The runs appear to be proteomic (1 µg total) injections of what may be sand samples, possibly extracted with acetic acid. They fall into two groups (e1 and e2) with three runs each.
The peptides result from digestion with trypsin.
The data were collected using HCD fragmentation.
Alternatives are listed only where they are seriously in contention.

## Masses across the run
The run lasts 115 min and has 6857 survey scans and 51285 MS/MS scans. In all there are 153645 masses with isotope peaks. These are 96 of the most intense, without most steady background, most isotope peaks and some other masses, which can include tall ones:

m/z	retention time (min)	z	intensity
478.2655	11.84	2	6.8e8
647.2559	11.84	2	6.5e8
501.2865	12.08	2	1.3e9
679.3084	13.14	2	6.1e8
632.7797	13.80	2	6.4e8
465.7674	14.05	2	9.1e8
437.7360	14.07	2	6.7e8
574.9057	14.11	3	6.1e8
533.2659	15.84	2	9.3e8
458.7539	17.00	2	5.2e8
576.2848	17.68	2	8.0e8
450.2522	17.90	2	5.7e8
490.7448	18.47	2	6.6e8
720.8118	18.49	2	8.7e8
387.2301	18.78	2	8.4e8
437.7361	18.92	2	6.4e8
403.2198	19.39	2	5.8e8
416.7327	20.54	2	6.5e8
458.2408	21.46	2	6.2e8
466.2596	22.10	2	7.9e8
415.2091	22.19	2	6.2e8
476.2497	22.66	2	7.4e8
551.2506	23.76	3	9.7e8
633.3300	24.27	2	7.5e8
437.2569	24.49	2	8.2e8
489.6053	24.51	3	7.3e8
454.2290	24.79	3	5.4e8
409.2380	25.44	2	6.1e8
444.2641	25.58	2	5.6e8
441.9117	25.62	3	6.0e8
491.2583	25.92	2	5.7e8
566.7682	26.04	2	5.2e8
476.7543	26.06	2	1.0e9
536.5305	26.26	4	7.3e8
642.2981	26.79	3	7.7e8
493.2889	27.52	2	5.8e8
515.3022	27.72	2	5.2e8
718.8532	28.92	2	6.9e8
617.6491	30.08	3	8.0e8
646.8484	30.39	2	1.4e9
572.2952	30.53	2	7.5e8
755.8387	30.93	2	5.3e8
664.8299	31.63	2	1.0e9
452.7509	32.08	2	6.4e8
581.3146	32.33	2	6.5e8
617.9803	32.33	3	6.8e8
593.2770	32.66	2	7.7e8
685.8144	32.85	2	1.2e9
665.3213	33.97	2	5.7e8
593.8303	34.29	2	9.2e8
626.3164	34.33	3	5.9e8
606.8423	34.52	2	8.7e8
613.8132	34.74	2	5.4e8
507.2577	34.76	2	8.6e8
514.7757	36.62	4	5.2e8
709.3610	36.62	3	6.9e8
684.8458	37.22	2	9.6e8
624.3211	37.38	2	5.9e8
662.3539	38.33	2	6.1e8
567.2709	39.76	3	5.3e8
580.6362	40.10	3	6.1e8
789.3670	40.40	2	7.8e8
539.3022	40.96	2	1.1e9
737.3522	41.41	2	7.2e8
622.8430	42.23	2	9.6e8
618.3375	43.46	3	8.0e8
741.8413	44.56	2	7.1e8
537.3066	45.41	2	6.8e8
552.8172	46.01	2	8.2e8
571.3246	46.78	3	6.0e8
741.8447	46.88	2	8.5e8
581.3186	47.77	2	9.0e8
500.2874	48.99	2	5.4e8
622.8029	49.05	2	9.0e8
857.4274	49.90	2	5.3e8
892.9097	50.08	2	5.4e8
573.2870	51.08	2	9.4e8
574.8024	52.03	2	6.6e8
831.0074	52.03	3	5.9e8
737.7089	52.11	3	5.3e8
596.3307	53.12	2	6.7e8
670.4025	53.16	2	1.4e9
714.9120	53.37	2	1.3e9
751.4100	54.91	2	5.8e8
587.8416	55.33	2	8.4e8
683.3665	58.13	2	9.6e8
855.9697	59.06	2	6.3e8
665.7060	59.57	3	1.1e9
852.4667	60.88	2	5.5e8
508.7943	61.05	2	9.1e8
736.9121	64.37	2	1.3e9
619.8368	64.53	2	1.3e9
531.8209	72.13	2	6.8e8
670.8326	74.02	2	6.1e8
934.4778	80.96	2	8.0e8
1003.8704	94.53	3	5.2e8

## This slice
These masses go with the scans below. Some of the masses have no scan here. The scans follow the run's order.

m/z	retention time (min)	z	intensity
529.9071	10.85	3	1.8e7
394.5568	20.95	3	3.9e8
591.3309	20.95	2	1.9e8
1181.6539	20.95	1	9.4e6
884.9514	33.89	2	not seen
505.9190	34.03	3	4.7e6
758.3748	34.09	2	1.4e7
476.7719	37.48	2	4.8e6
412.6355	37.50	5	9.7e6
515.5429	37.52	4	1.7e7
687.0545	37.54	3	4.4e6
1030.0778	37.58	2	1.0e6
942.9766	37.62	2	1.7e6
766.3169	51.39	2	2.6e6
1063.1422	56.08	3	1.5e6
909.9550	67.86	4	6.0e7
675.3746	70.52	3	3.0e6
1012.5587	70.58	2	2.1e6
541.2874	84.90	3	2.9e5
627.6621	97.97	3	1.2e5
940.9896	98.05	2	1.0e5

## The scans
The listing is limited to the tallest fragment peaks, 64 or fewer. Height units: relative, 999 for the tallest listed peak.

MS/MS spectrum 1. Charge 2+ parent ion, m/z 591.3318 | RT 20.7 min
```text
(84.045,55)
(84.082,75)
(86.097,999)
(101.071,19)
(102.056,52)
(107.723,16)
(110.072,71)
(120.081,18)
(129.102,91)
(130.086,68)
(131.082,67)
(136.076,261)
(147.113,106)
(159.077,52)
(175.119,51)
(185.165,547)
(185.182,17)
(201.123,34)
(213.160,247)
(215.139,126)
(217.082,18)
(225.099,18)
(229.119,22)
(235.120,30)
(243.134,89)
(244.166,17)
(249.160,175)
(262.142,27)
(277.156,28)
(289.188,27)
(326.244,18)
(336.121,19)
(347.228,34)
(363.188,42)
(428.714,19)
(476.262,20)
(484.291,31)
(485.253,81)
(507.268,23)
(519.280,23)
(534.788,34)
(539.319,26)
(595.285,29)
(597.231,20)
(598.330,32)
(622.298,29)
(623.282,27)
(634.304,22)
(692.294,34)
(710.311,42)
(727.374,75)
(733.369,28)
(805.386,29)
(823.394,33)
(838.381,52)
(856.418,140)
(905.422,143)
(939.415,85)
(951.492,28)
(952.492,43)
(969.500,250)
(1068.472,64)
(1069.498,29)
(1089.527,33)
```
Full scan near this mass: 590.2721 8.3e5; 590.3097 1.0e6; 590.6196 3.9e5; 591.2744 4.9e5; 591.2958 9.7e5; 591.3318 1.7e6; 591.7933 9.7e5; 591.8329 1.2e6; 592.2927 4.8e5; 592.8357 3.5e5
Annotated peaks: E-H2O immonium at 84.05 | K-NH3 immonium at 84.08 | L/I immonium at 86.10 | E immonium at 102.06 | H immonium at 110.07 | y1-H2O at 129.10 | y1-NH3 at 130.09 | y1 at 147.11 | a2 at 185.17 | SI internal at 201.12 | b2 at 213.16 | LE-CO internal at 215.14 | HS internal at 225.10 | LE internal at 243.13 | b3 at 326.24 | y3 at 347.23 | y7++ at 428.71 | y4 at 484.29 | y8++ at 485.25 | y9++ at 534.79 | y5 at 598.33 | y6 at 727.37 | y7 at 856.42 | y8-H2O at 951.49 | y8 at 969.50
Peptide matches:
1. LVLEENHSIK | 99%

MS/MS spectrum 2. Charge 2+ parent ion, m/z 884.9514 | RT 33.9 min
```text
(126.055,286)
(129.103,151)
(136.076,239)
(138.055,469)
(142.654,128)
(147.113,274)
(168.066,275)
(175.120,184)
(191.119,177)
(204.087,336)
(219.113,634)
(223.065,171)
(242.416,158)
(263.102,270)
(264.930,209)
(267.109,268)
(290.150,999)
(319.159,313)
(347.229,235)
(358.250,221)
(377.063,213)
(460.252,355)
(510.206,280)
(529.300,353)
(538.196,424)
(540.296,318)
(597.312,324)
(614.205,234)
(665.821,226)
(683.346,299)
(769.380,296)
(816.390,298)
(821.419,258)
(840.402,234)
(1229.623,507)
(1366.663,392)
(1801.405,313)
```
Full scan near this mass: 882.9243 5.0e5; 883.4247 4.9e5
Annotated peaks: y1-H2O at 129.10 | y1 at 147.11 | a2 at 191.12 | b2 at 219.11 | b3 at 290.15 | y4 at 460.25 | b5 at 540.30 | y5 at 597.31 | y11++ at 683.35
Peptide matches:
1. FAALHEFQNLHAQNK selected as M+1 | 90%
2. FAALHEFQN(deam)LHAQNK | 5%
The 1 Da shift has two readings: isotope or deamidation.

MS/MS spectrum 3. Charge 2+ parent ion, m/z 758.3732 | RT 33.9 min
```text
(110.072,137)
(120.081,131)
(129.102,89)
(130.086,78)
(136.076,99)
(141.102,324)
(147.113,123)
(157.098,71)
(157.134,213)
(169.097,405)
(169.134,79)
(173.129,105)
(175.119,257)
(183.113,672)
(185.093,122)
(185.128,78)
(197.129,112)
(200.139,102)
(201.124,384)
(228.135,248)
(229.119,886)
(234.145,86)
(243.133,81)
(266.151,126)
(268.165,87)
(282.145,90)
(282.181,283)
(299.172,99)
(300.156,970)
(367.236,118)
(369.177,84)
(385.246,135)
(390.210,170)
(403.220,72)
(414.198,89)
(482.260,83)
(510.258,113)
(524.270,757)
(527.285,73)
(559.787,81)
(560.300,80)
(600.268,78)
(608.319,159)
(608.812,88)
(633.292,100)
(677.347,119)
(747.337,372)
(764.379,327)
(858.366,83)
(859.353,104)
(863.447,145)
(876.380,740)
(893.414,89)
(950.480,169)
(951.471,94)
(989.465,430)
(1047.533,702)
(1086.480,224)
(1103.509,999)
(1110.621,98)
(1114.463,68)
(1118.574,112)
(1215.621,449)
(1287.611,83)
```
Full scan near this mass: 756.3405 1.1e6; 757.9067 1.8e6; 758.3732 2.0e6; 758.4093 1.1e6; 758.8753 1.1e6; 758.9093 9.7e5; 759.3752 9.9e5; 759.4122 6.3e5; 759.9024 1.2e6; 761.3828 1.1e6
Annotated peaks: AI-CO internal at 157.13 | y1 at 175.12 | AI internal at 185.13 | IN-CO internal at 200.14 | a2 at 201.12 | IN internal at 228.14 | b2 at 229.12 | LE internal at 243.13 | b3-H2O at 282.15 | AIN internal at 299.17 | b3 at 300.16 | y3 at 390.21 | DAIN internal at 414.20 | b5-NH3 at 510.26 | b5 at 527.29 | y5 at 633.29 | y6 at 747.34 | y7-H2O at 858.37 | y7-NH3 at 859.35 | y7 at 876.38 | y8 at 989.47 | y9-NH3 at 1086.48 | y9 at 1103.51
Peptide matches:
1. LDAINLENNETNR | 99%

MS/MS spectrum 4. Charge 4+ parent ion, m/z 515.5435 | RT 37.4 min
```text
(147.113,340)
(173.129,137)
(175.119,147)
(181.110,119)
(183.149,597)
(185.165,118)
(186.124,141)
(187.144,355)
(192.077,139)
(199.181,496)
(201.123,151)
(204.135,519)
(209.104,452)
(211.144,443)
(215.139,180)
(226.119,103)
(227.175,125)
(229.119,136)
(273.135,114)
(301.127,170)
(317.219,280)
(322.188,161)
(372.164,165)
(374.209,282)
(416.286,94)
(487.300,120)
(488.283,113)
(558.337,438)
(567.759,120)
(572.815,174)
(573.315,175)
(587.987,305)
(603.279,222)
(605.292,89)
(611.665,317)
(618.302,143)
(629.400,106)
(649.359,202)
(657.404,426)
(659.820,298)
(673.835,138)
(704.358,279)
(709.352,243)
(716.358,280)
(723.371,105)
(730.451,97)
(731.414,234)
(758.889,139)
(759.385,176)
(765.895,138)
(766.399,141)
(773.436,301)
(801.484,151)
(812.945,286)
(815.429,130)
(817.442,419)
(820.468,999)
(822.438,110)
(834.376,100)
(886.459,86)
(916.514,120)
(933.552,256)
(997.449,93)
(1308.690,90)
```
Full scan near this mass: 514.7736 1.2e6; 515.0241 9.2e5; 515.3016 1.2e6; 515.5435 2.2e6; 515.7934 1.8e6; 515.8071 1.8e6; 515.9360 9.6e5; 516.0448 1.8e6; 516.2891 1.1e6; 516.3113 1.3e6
Annotated peaks: y1 at 147.11 | y2-H2O at 186.12 | a2 at 199.18 | y2 at 204.14 | b2 at 227.18 | y3 at 317.22 | LAH internal at 322.19 | AHY internal at 372.16 | y4 at 416.29 | y15+++ at 587.99 | y16+++ at 611.67 | y17+++ at 649.36 | b12++ at 716.36 | y13++ at 731.41 | y14++ at 812.95 | b14++ at 822.44
Peptide matches:
1. LLAHYHDNVRPDIVVLGK | 99%

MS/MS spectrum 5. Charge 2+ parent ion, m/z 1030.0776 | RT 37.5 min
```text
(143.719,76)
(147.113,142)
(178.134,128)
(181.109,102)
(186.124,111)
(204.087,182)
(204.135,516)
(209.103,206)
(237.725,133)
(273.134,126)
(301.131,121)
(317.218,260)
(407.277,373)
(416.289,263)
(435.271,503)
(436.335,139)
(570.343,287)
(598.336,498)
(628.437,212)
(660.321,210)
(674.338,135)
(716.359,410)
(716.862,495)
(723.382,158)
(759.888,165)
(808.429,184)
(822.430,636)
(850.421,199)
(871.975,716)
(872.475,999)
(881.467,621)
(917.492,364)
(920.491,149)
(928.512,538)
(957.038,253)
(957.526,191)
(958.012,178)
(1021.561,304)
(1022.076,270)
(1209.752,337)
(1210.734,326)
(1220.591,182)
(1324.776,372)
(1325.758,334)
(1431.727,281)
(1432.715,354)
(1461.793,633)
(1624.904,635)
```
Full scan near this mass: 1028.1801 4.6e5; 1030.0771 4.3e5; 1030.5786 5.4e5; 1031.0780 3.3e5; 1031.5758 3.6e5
Same neutral mass as scan 4, at another charge and at about the same time. Shared peaks include scan 4's b12++, b14++, y1, y2, y3 and y4.
Annotated peaks: y1 at 147.11 | AH-CO internal at 181.11 | y2-H2O at 186.12 | y2 at 204.14 | AH internal at 209.10 | HY-CO internal at 273.13 | HY internal at 301.13 | y3 at 317.22 | a4 at 407.28 | y4 at 416.29 | b4 at 435.27 | a5 at 570.34 | b5 at 598.34 | y6 at 628.44 | b12++ at 716.36 | b12++ isotope at 716.86 | b14++ at 822.43 | b7 at 850.42 | b15++ at 871.98 | y15-H2O++ at 872.48 | y15++ at 881.47 | b16++ at 928.51 | b17++ at 957.04 | prec-NH3++ at 1021.56 | y11 at 1209.75 | y12 at 1324.78 | b12 at 1431.73 | y13 at 1461.79 | y14 at 1624.90
Peptide matches:
1. LLAHYHDNVRPDIVVLGK | 99%

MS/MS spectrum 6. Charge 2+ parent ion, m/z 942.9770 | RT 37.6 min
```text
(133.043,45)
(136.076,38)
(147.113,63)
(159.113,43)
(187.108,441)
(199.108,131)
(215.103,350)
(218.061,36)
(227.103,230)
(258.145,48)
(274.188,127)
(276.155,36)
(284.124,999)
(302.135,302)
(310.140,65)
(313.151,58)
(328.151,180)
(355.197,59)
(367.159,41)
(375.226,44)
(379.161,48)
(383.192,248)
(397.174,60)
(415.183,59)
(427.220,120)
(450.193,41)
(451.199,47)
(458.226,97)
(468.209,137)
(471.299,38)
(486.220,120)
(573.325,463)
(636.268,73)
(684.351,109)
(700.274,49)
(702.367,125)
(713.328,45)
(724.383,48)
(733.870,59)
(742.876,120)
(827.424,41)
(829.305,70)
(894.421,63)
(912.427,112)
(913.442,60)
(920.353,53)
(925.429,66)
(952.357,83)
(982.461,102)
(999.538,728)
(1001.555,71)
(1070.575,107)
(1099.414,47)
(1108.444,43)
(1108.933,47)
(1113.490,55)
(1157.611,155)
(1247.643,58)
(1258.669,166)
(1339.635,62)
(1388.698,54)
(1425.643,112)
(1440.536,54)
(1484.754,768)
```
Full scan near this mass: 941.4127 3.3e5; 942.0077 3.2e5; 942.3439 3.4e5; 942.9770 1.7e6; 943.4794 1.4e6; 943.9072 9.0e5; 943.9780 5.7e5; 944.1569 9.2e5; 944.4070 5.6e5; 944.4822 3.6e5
Annotated peaks: y1 at 147.11 | a2 at 187.11 | PT internal at 199.11 | b2 at 215.10 | PE internal at 227.10 | y2-H2O at 258.15 | y2 at 276.16 | b3-H2O at 284.12 | b3 at 302.14 | PET-H2O internal at 310.14 | PET internal at 328.15 | y3 at 375.23 | b4-H2O at 383.19 | PETS internal at 415.18 | VPET internal at 427.22 | PETSA internal at 486.22 | y5 at 573.33 | y6-H2O at 684.35 | y6 at 702.37 | y14-H2O++ at 733.87 | y14++ at 742.88 | y16-NH3++ at 827.42 | y9 at 999.54 | y10 at 1070.58 | y11 at 1157.61 | y14 at 1484.75
Peptide matches:
1. DVSVPETSAPTVEPTVEK | 99%

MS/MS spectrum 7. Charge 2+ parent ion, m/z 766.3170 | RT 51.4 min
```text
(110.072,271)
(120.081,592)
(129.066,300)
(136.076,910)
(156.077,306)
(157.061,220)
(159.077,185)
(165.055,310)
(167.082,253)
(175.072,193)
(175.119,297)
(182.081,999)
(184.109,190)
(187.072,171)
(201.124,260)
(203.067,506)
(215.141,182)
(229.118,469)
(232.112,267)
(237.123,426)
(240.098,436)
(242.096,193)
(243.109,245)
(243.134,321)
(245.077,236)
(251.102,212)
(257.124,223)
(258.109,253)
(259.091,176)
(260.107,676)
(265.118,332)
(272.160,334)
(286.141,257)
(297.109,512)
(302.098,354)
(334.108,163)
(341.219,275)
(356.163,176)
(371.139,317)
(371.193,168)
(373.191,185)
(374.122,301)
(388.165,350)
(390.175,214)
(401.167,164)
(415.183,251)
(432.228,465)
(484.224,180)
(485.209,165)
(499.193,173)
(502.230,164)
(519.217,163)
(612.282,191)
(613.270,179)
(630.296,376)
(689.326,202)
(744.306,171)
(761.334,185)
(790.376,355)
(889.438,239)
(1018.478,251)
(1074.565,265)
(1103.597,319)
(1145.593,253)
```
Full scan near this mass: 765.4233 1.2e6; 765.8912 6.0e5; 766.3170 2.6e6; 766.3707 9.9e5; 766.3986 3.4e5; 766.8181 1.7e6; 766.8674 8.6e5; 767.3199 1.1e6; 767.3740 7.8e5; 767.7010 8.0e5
Annotated peaks: Y immonium at 136.08 | y1 at 182.08 | a2 at 232.11 | b2-H2O at 242.10 | b2 at 260.11 | y2 at 297.11 | MSD internal at 334.11 | b3-NH3 at 356.16 | IEQ internal at 371.19 | b3 at 373.19 | QMQ internal at 388.17 | b4-H2O at 484.22 | b4-NH3 at 485.21 | b4 at 502.23 | b5-H2O at 612.28 | b5-NH3 at 613.27 | b5 at 630.30 | b6-NH3 at 744.31 | b6 at 761.33
Peptide matches:
1. QMIEQMQQMSDY | 99%
Looks chimeric with: IDGEVEVTGIEFSH [z=2] - y1 at 156.08 | b2 at 229.12 | y2 at 243.11 | b3 at 286.14 | y3 at 390.18 | b4 at 415.18 | y4 at 519.22 | y6 at 689.33 | y7 at 790.38 | y8 at 889.44

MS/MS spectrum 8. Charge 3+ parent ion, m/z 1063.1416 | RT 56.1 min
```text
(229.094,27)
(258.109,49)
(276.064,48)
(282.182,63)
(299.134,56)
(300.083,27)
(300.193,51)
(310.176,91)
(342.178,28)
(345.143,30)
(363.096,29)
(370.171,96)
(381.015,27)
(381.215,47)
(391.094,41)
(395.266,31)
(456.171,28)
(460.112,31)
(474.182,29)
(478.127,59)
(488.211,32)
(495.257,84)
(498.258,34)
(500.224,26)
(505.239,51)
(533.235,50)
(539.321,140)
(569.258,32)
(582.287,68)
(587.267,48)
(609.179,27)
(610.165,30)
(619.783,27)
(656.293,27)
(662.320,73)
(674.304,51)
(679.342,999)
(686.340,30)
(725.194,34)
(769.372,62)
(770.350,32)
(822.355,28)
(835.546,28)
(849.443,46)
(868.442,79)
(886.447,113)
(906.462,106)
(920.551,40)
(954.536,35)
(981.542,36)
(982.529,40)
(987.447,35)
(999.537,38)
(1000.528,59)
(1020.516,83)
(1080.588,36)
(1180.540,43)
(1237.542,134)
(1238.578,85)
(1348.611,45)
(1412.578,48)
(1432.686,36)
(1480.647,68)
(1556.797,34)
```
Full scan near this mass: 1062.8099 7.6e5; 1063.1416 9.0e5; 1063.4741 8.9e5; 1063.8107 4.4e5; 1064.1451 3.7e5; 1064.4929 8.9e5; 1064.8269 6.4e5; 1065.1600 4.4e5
Annotated peaks: NGG internal at 229.09 | EQ internal at 258.11 | DC(cam) internal at 276.06 | b3-H2O at 282.18 | PSN internal at 299.13 | b3 at 300.19 | y2 at 310.18 | NGGL internal at 342.18 | SEQ internal at 345.14 | C(cam)DS internal at 363.10 | PSNA internal at 370.17 | y3 at 381.22 | DC(cam)D internal at 391.09 | b4-H2O at 395.27 | SEQE internal at 474.18 | DC(cam)DS internal at 478.13 | y4 at 495.26 | PSNAY internal at 533.24 | y5 at 582.29 | y6-NH3 at 662.32 | y13-H2O++ at 674.30 | y6 at 679.34 | y8 at 849.44 | b8-H2O at 868.44 | b8 at 886.45 | y9 at 906.46 | b9 at 999.54 | y10 at 1020.52 | b10-H2O at 1080.59 | y11 at 1180.54 | y13-NH3 at 1348.61 | y14 at 1480.65
Peptide matches:
1. LVSLSEQELVDC(cam)DSMDQGC(cam)NGGLPSNAYK selected as M+1 | 99%

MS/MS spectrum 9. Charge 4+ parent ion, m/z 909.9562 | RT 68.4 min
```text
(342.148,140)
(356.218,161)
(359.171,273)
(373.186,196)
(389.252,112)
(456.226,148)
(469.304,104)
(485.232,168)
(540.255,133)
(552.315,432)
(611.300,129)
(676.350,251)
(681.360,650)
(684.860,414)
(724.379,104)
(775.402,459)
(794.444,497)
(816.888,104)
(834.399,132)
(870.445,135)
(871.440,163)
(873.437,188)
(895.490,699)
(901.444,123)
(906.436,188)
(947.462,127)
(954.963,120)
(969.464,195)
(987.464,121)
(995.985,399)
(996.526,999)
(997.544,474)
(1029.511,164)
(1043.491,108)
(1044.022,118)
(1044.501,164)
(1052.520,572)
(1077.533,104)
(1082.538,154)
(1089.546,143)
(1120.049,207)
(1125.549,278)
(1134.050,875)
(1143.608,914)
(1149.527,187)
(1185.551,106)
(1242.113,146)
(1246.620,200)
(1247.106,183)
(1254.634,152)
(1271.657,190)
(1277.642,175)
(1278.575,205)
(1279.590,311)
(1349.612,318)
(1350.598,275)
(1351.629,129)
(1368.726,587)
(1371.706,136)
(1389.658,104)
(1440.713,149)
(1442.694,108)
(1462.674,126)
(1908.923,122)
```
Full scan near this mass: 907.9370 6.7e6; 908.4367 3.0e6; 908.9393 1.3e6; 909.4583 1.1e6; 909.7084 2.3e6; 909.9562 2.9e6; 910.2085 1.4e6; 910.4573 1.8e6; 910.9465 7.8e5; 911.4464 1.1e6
Annotated peaks: b3-NH3 at 342.15 | b3 at 359.17 | PQF internal at 373.19 | y3 at 389.25 | b4 at 456.23 | b9++ at 485.23 | PAHYA internal at 540.26 | y4 at 552.32 | PAHYAA internal at 611.30 | y11-NH3++ at 676.35 | y5 at 681.36 | y11++ at 684.86 | y6 at 794.44 | b15++ at 834.40 | y7 at 895.49 | b9 at 969.46 | b18-NH3++ at 987.46 | b18++ at 995.99 | y8 at 996.53 | b19-NH3++ at 1044.02 | b19++ at 1052.52 | b10 at 1082.54 | b20-NH3++ at 1125.55 | b20++ at 1134.05 | y9 at 1143.61 | b22++ at 1246.62 | y10-NH3 at 1254.63 | y10 at 1271.66 | y11 at 1368.73
Peptide matches:
1. NPFPAHYAAIAEDNRPPELYPQFTTIEYTLR selected as M+2 | 99%

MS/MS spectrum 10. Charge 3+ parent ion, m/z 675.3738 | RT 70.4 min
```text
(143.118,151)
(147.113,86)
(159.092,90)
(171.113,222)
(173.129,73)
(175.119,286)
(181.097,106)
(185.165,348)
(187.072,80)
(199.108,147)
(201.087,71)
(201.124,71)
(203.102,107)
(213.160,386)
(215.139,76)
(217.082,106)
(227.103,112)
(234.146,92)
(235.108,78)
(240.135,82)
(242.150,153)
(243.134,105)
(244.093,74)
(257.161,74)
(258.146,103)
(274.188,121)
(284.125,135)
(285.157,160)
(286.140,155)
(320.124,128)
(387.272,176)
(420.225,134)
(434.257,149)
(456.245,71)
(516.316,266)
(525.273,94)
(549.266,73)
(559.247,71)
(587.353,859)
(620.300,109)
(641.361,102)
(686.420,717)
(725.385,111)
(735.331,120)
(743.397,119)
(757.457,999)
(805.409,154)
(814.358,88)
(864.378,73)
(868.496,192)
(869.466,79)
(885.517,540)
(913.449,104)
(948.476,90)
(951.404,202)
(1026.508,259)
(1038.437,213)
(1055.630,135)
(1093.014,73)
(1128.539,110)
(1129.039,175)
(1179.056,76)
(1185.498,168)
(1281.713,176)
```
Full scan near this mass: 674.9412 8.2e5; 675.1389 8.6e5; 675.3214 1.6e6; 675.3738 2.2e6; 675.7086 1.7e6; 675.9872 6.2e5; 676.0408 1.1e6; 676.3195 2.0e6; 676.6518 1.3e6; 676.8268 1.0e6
Annotated peaks: IG-CO internal at 143.12 | IG internal at 171.11 | y1 at 175.12 | a2 at 185.17 | GE internal at 187.07 | PE-CO internal at 199.11 | AE internal at 201.09 | b2 at 213.16 | EL-CO internal at 215.14 | ES internal at 217.08 | PE internal at 227.10 | LQ internal at 242.15 | EL internal at 243.13 | GGE internal at 244.09 | y2-NH3 at 257.16 | y2 at 274.19 | PEG internal at 284.13 | y3 at 387.27 | y8-H2O++ at 434.26 | y4 at 516.32 | y5 at 587.35 | y12++ at 641.36 | y6 at 686.42 | b8-H2O at 725.39 | b8 at 743.40 | y7 at 757.46 | y8-NH3 at 868.50 | y8 at 885.52 | b11 at 1026.51 | y10 at 1055.63 | y12 at 1281.71
Peptide matches:
1. VLIGGESSPEGLQAVAELVR | 99%

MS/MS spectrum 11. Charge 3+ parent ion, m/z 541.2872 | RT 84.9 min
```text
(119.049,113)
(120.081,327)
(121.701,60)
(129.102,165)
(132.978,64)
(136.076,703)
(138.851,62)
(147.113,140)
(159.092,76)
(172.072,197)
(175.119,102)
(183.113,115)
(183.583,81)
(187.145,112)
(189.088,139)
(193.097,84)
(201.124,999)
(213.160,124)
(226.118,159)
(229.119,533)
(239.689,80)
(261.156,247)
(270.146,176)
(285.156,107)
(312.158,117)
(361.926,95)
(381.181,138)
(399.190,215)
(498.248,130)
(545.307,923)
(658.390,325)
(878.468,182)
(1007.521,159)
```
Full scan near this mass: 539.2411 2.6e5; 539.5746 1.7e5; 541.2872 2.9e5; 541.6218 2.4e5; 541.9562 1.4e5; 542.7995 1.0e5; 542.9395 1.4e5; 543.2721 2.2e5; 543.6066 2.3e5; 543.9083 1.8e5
Annotated peaks: y1-H2O at 129.10 | Y immonium at 136.08 | y1 at 147.11 | GN internal at 172.07 | TS internal at 189.09 | a2 at 201.12 | b2 at 229.12 | y2 at 261.16 | IGN internal at 285.16 | b3-H2O at 312.16 | b4-H2O at 399.19 | y5 at 545.31 | y6 at 658.39 | y8 at 878.47 | y9 at 1007.52
Peptide matches:
1. DLTSVVEGYIGNLNK | 99%

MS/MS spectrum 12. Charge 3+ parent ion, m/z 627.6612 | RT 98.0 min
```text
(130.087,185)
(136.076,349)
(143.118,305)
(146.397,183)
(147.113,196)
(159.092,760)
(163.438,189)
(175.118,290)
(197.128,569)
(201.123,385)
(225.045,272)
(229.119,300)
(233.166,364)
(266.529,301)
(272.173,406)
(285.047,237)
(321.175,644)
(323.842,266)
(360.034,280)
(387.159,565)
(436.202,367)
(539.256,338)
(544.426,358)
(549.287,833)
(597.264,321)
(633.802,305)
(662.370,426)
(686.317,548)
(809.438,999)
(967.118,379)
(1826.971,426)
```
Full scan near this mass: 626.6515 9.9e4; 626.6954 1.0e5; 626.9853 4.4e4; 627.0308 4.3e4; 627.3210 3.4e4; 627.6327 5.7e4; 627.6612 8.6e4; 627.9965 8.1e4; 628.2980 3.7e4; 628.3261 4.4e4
Annotated peaks: y1-NH3 at 130.09 | y1 at 147.11 | W immonium at 159.09 | SL internal at 201.12 | ID internal at 229.12 | y3 at 321.18 | y4 at 436.20 | y5 at 549.29 | b5-H2O at 597.26 | y6 at 662.37 | b6 at 686.32 | y7 at 809.44
Peptide matches:
1. EAWIDAVSSLFLLDSSK | 99%

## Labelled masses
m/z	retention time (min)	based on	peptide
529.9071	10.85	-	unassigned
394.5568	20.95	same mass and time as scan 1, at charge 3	LVLEENHSIK
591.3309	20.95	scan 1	LVLEENHSIK
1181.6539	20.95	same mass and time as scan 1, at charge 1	LVLEENHSIK
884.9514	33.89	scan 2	FAALHEFQNLHAQNK selected as M+1
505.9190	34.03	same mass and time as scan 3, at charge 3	LDAINLENNETNR
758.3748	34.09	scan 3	LDAINLENNETNR
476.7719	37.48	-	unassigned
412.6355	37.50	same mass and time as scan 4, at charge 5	LLAHYHDNVRPDIVVLGK
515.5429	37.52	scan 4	LLAHYHDNVRPDIVVLGK
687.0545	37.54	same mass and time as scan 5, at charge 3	LLAHYHDNVRPDIVVLGK
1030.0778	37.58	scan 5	LLAHYHDNVRPDIVVLGK
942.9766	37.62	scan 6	DVSVPETSAPTVEPTVEK
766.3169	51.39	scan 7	QMIEQMQQMSDY
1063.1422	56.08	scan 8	LVSLSEQELVDC(cam)DSMDQGC(cam)NGGLPSNAYK selected as M+1
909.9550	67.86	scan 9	NPFPAHYAAIAEDNRPPELYPQFTTIEYTLR selected as M+2
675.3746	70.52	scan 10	VLIGGESSPEGLQAVAELVR
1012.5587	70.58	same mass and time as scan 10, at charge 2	VLIGGESSPEGLQAVAELVR
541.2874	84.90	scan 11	DLTSVVEGYIGNLNK
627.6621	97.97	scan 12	EAWIDAVSSLFLLDSSK
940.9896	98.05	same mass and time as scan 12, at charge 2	EAWIDAVSSLFLLDSSK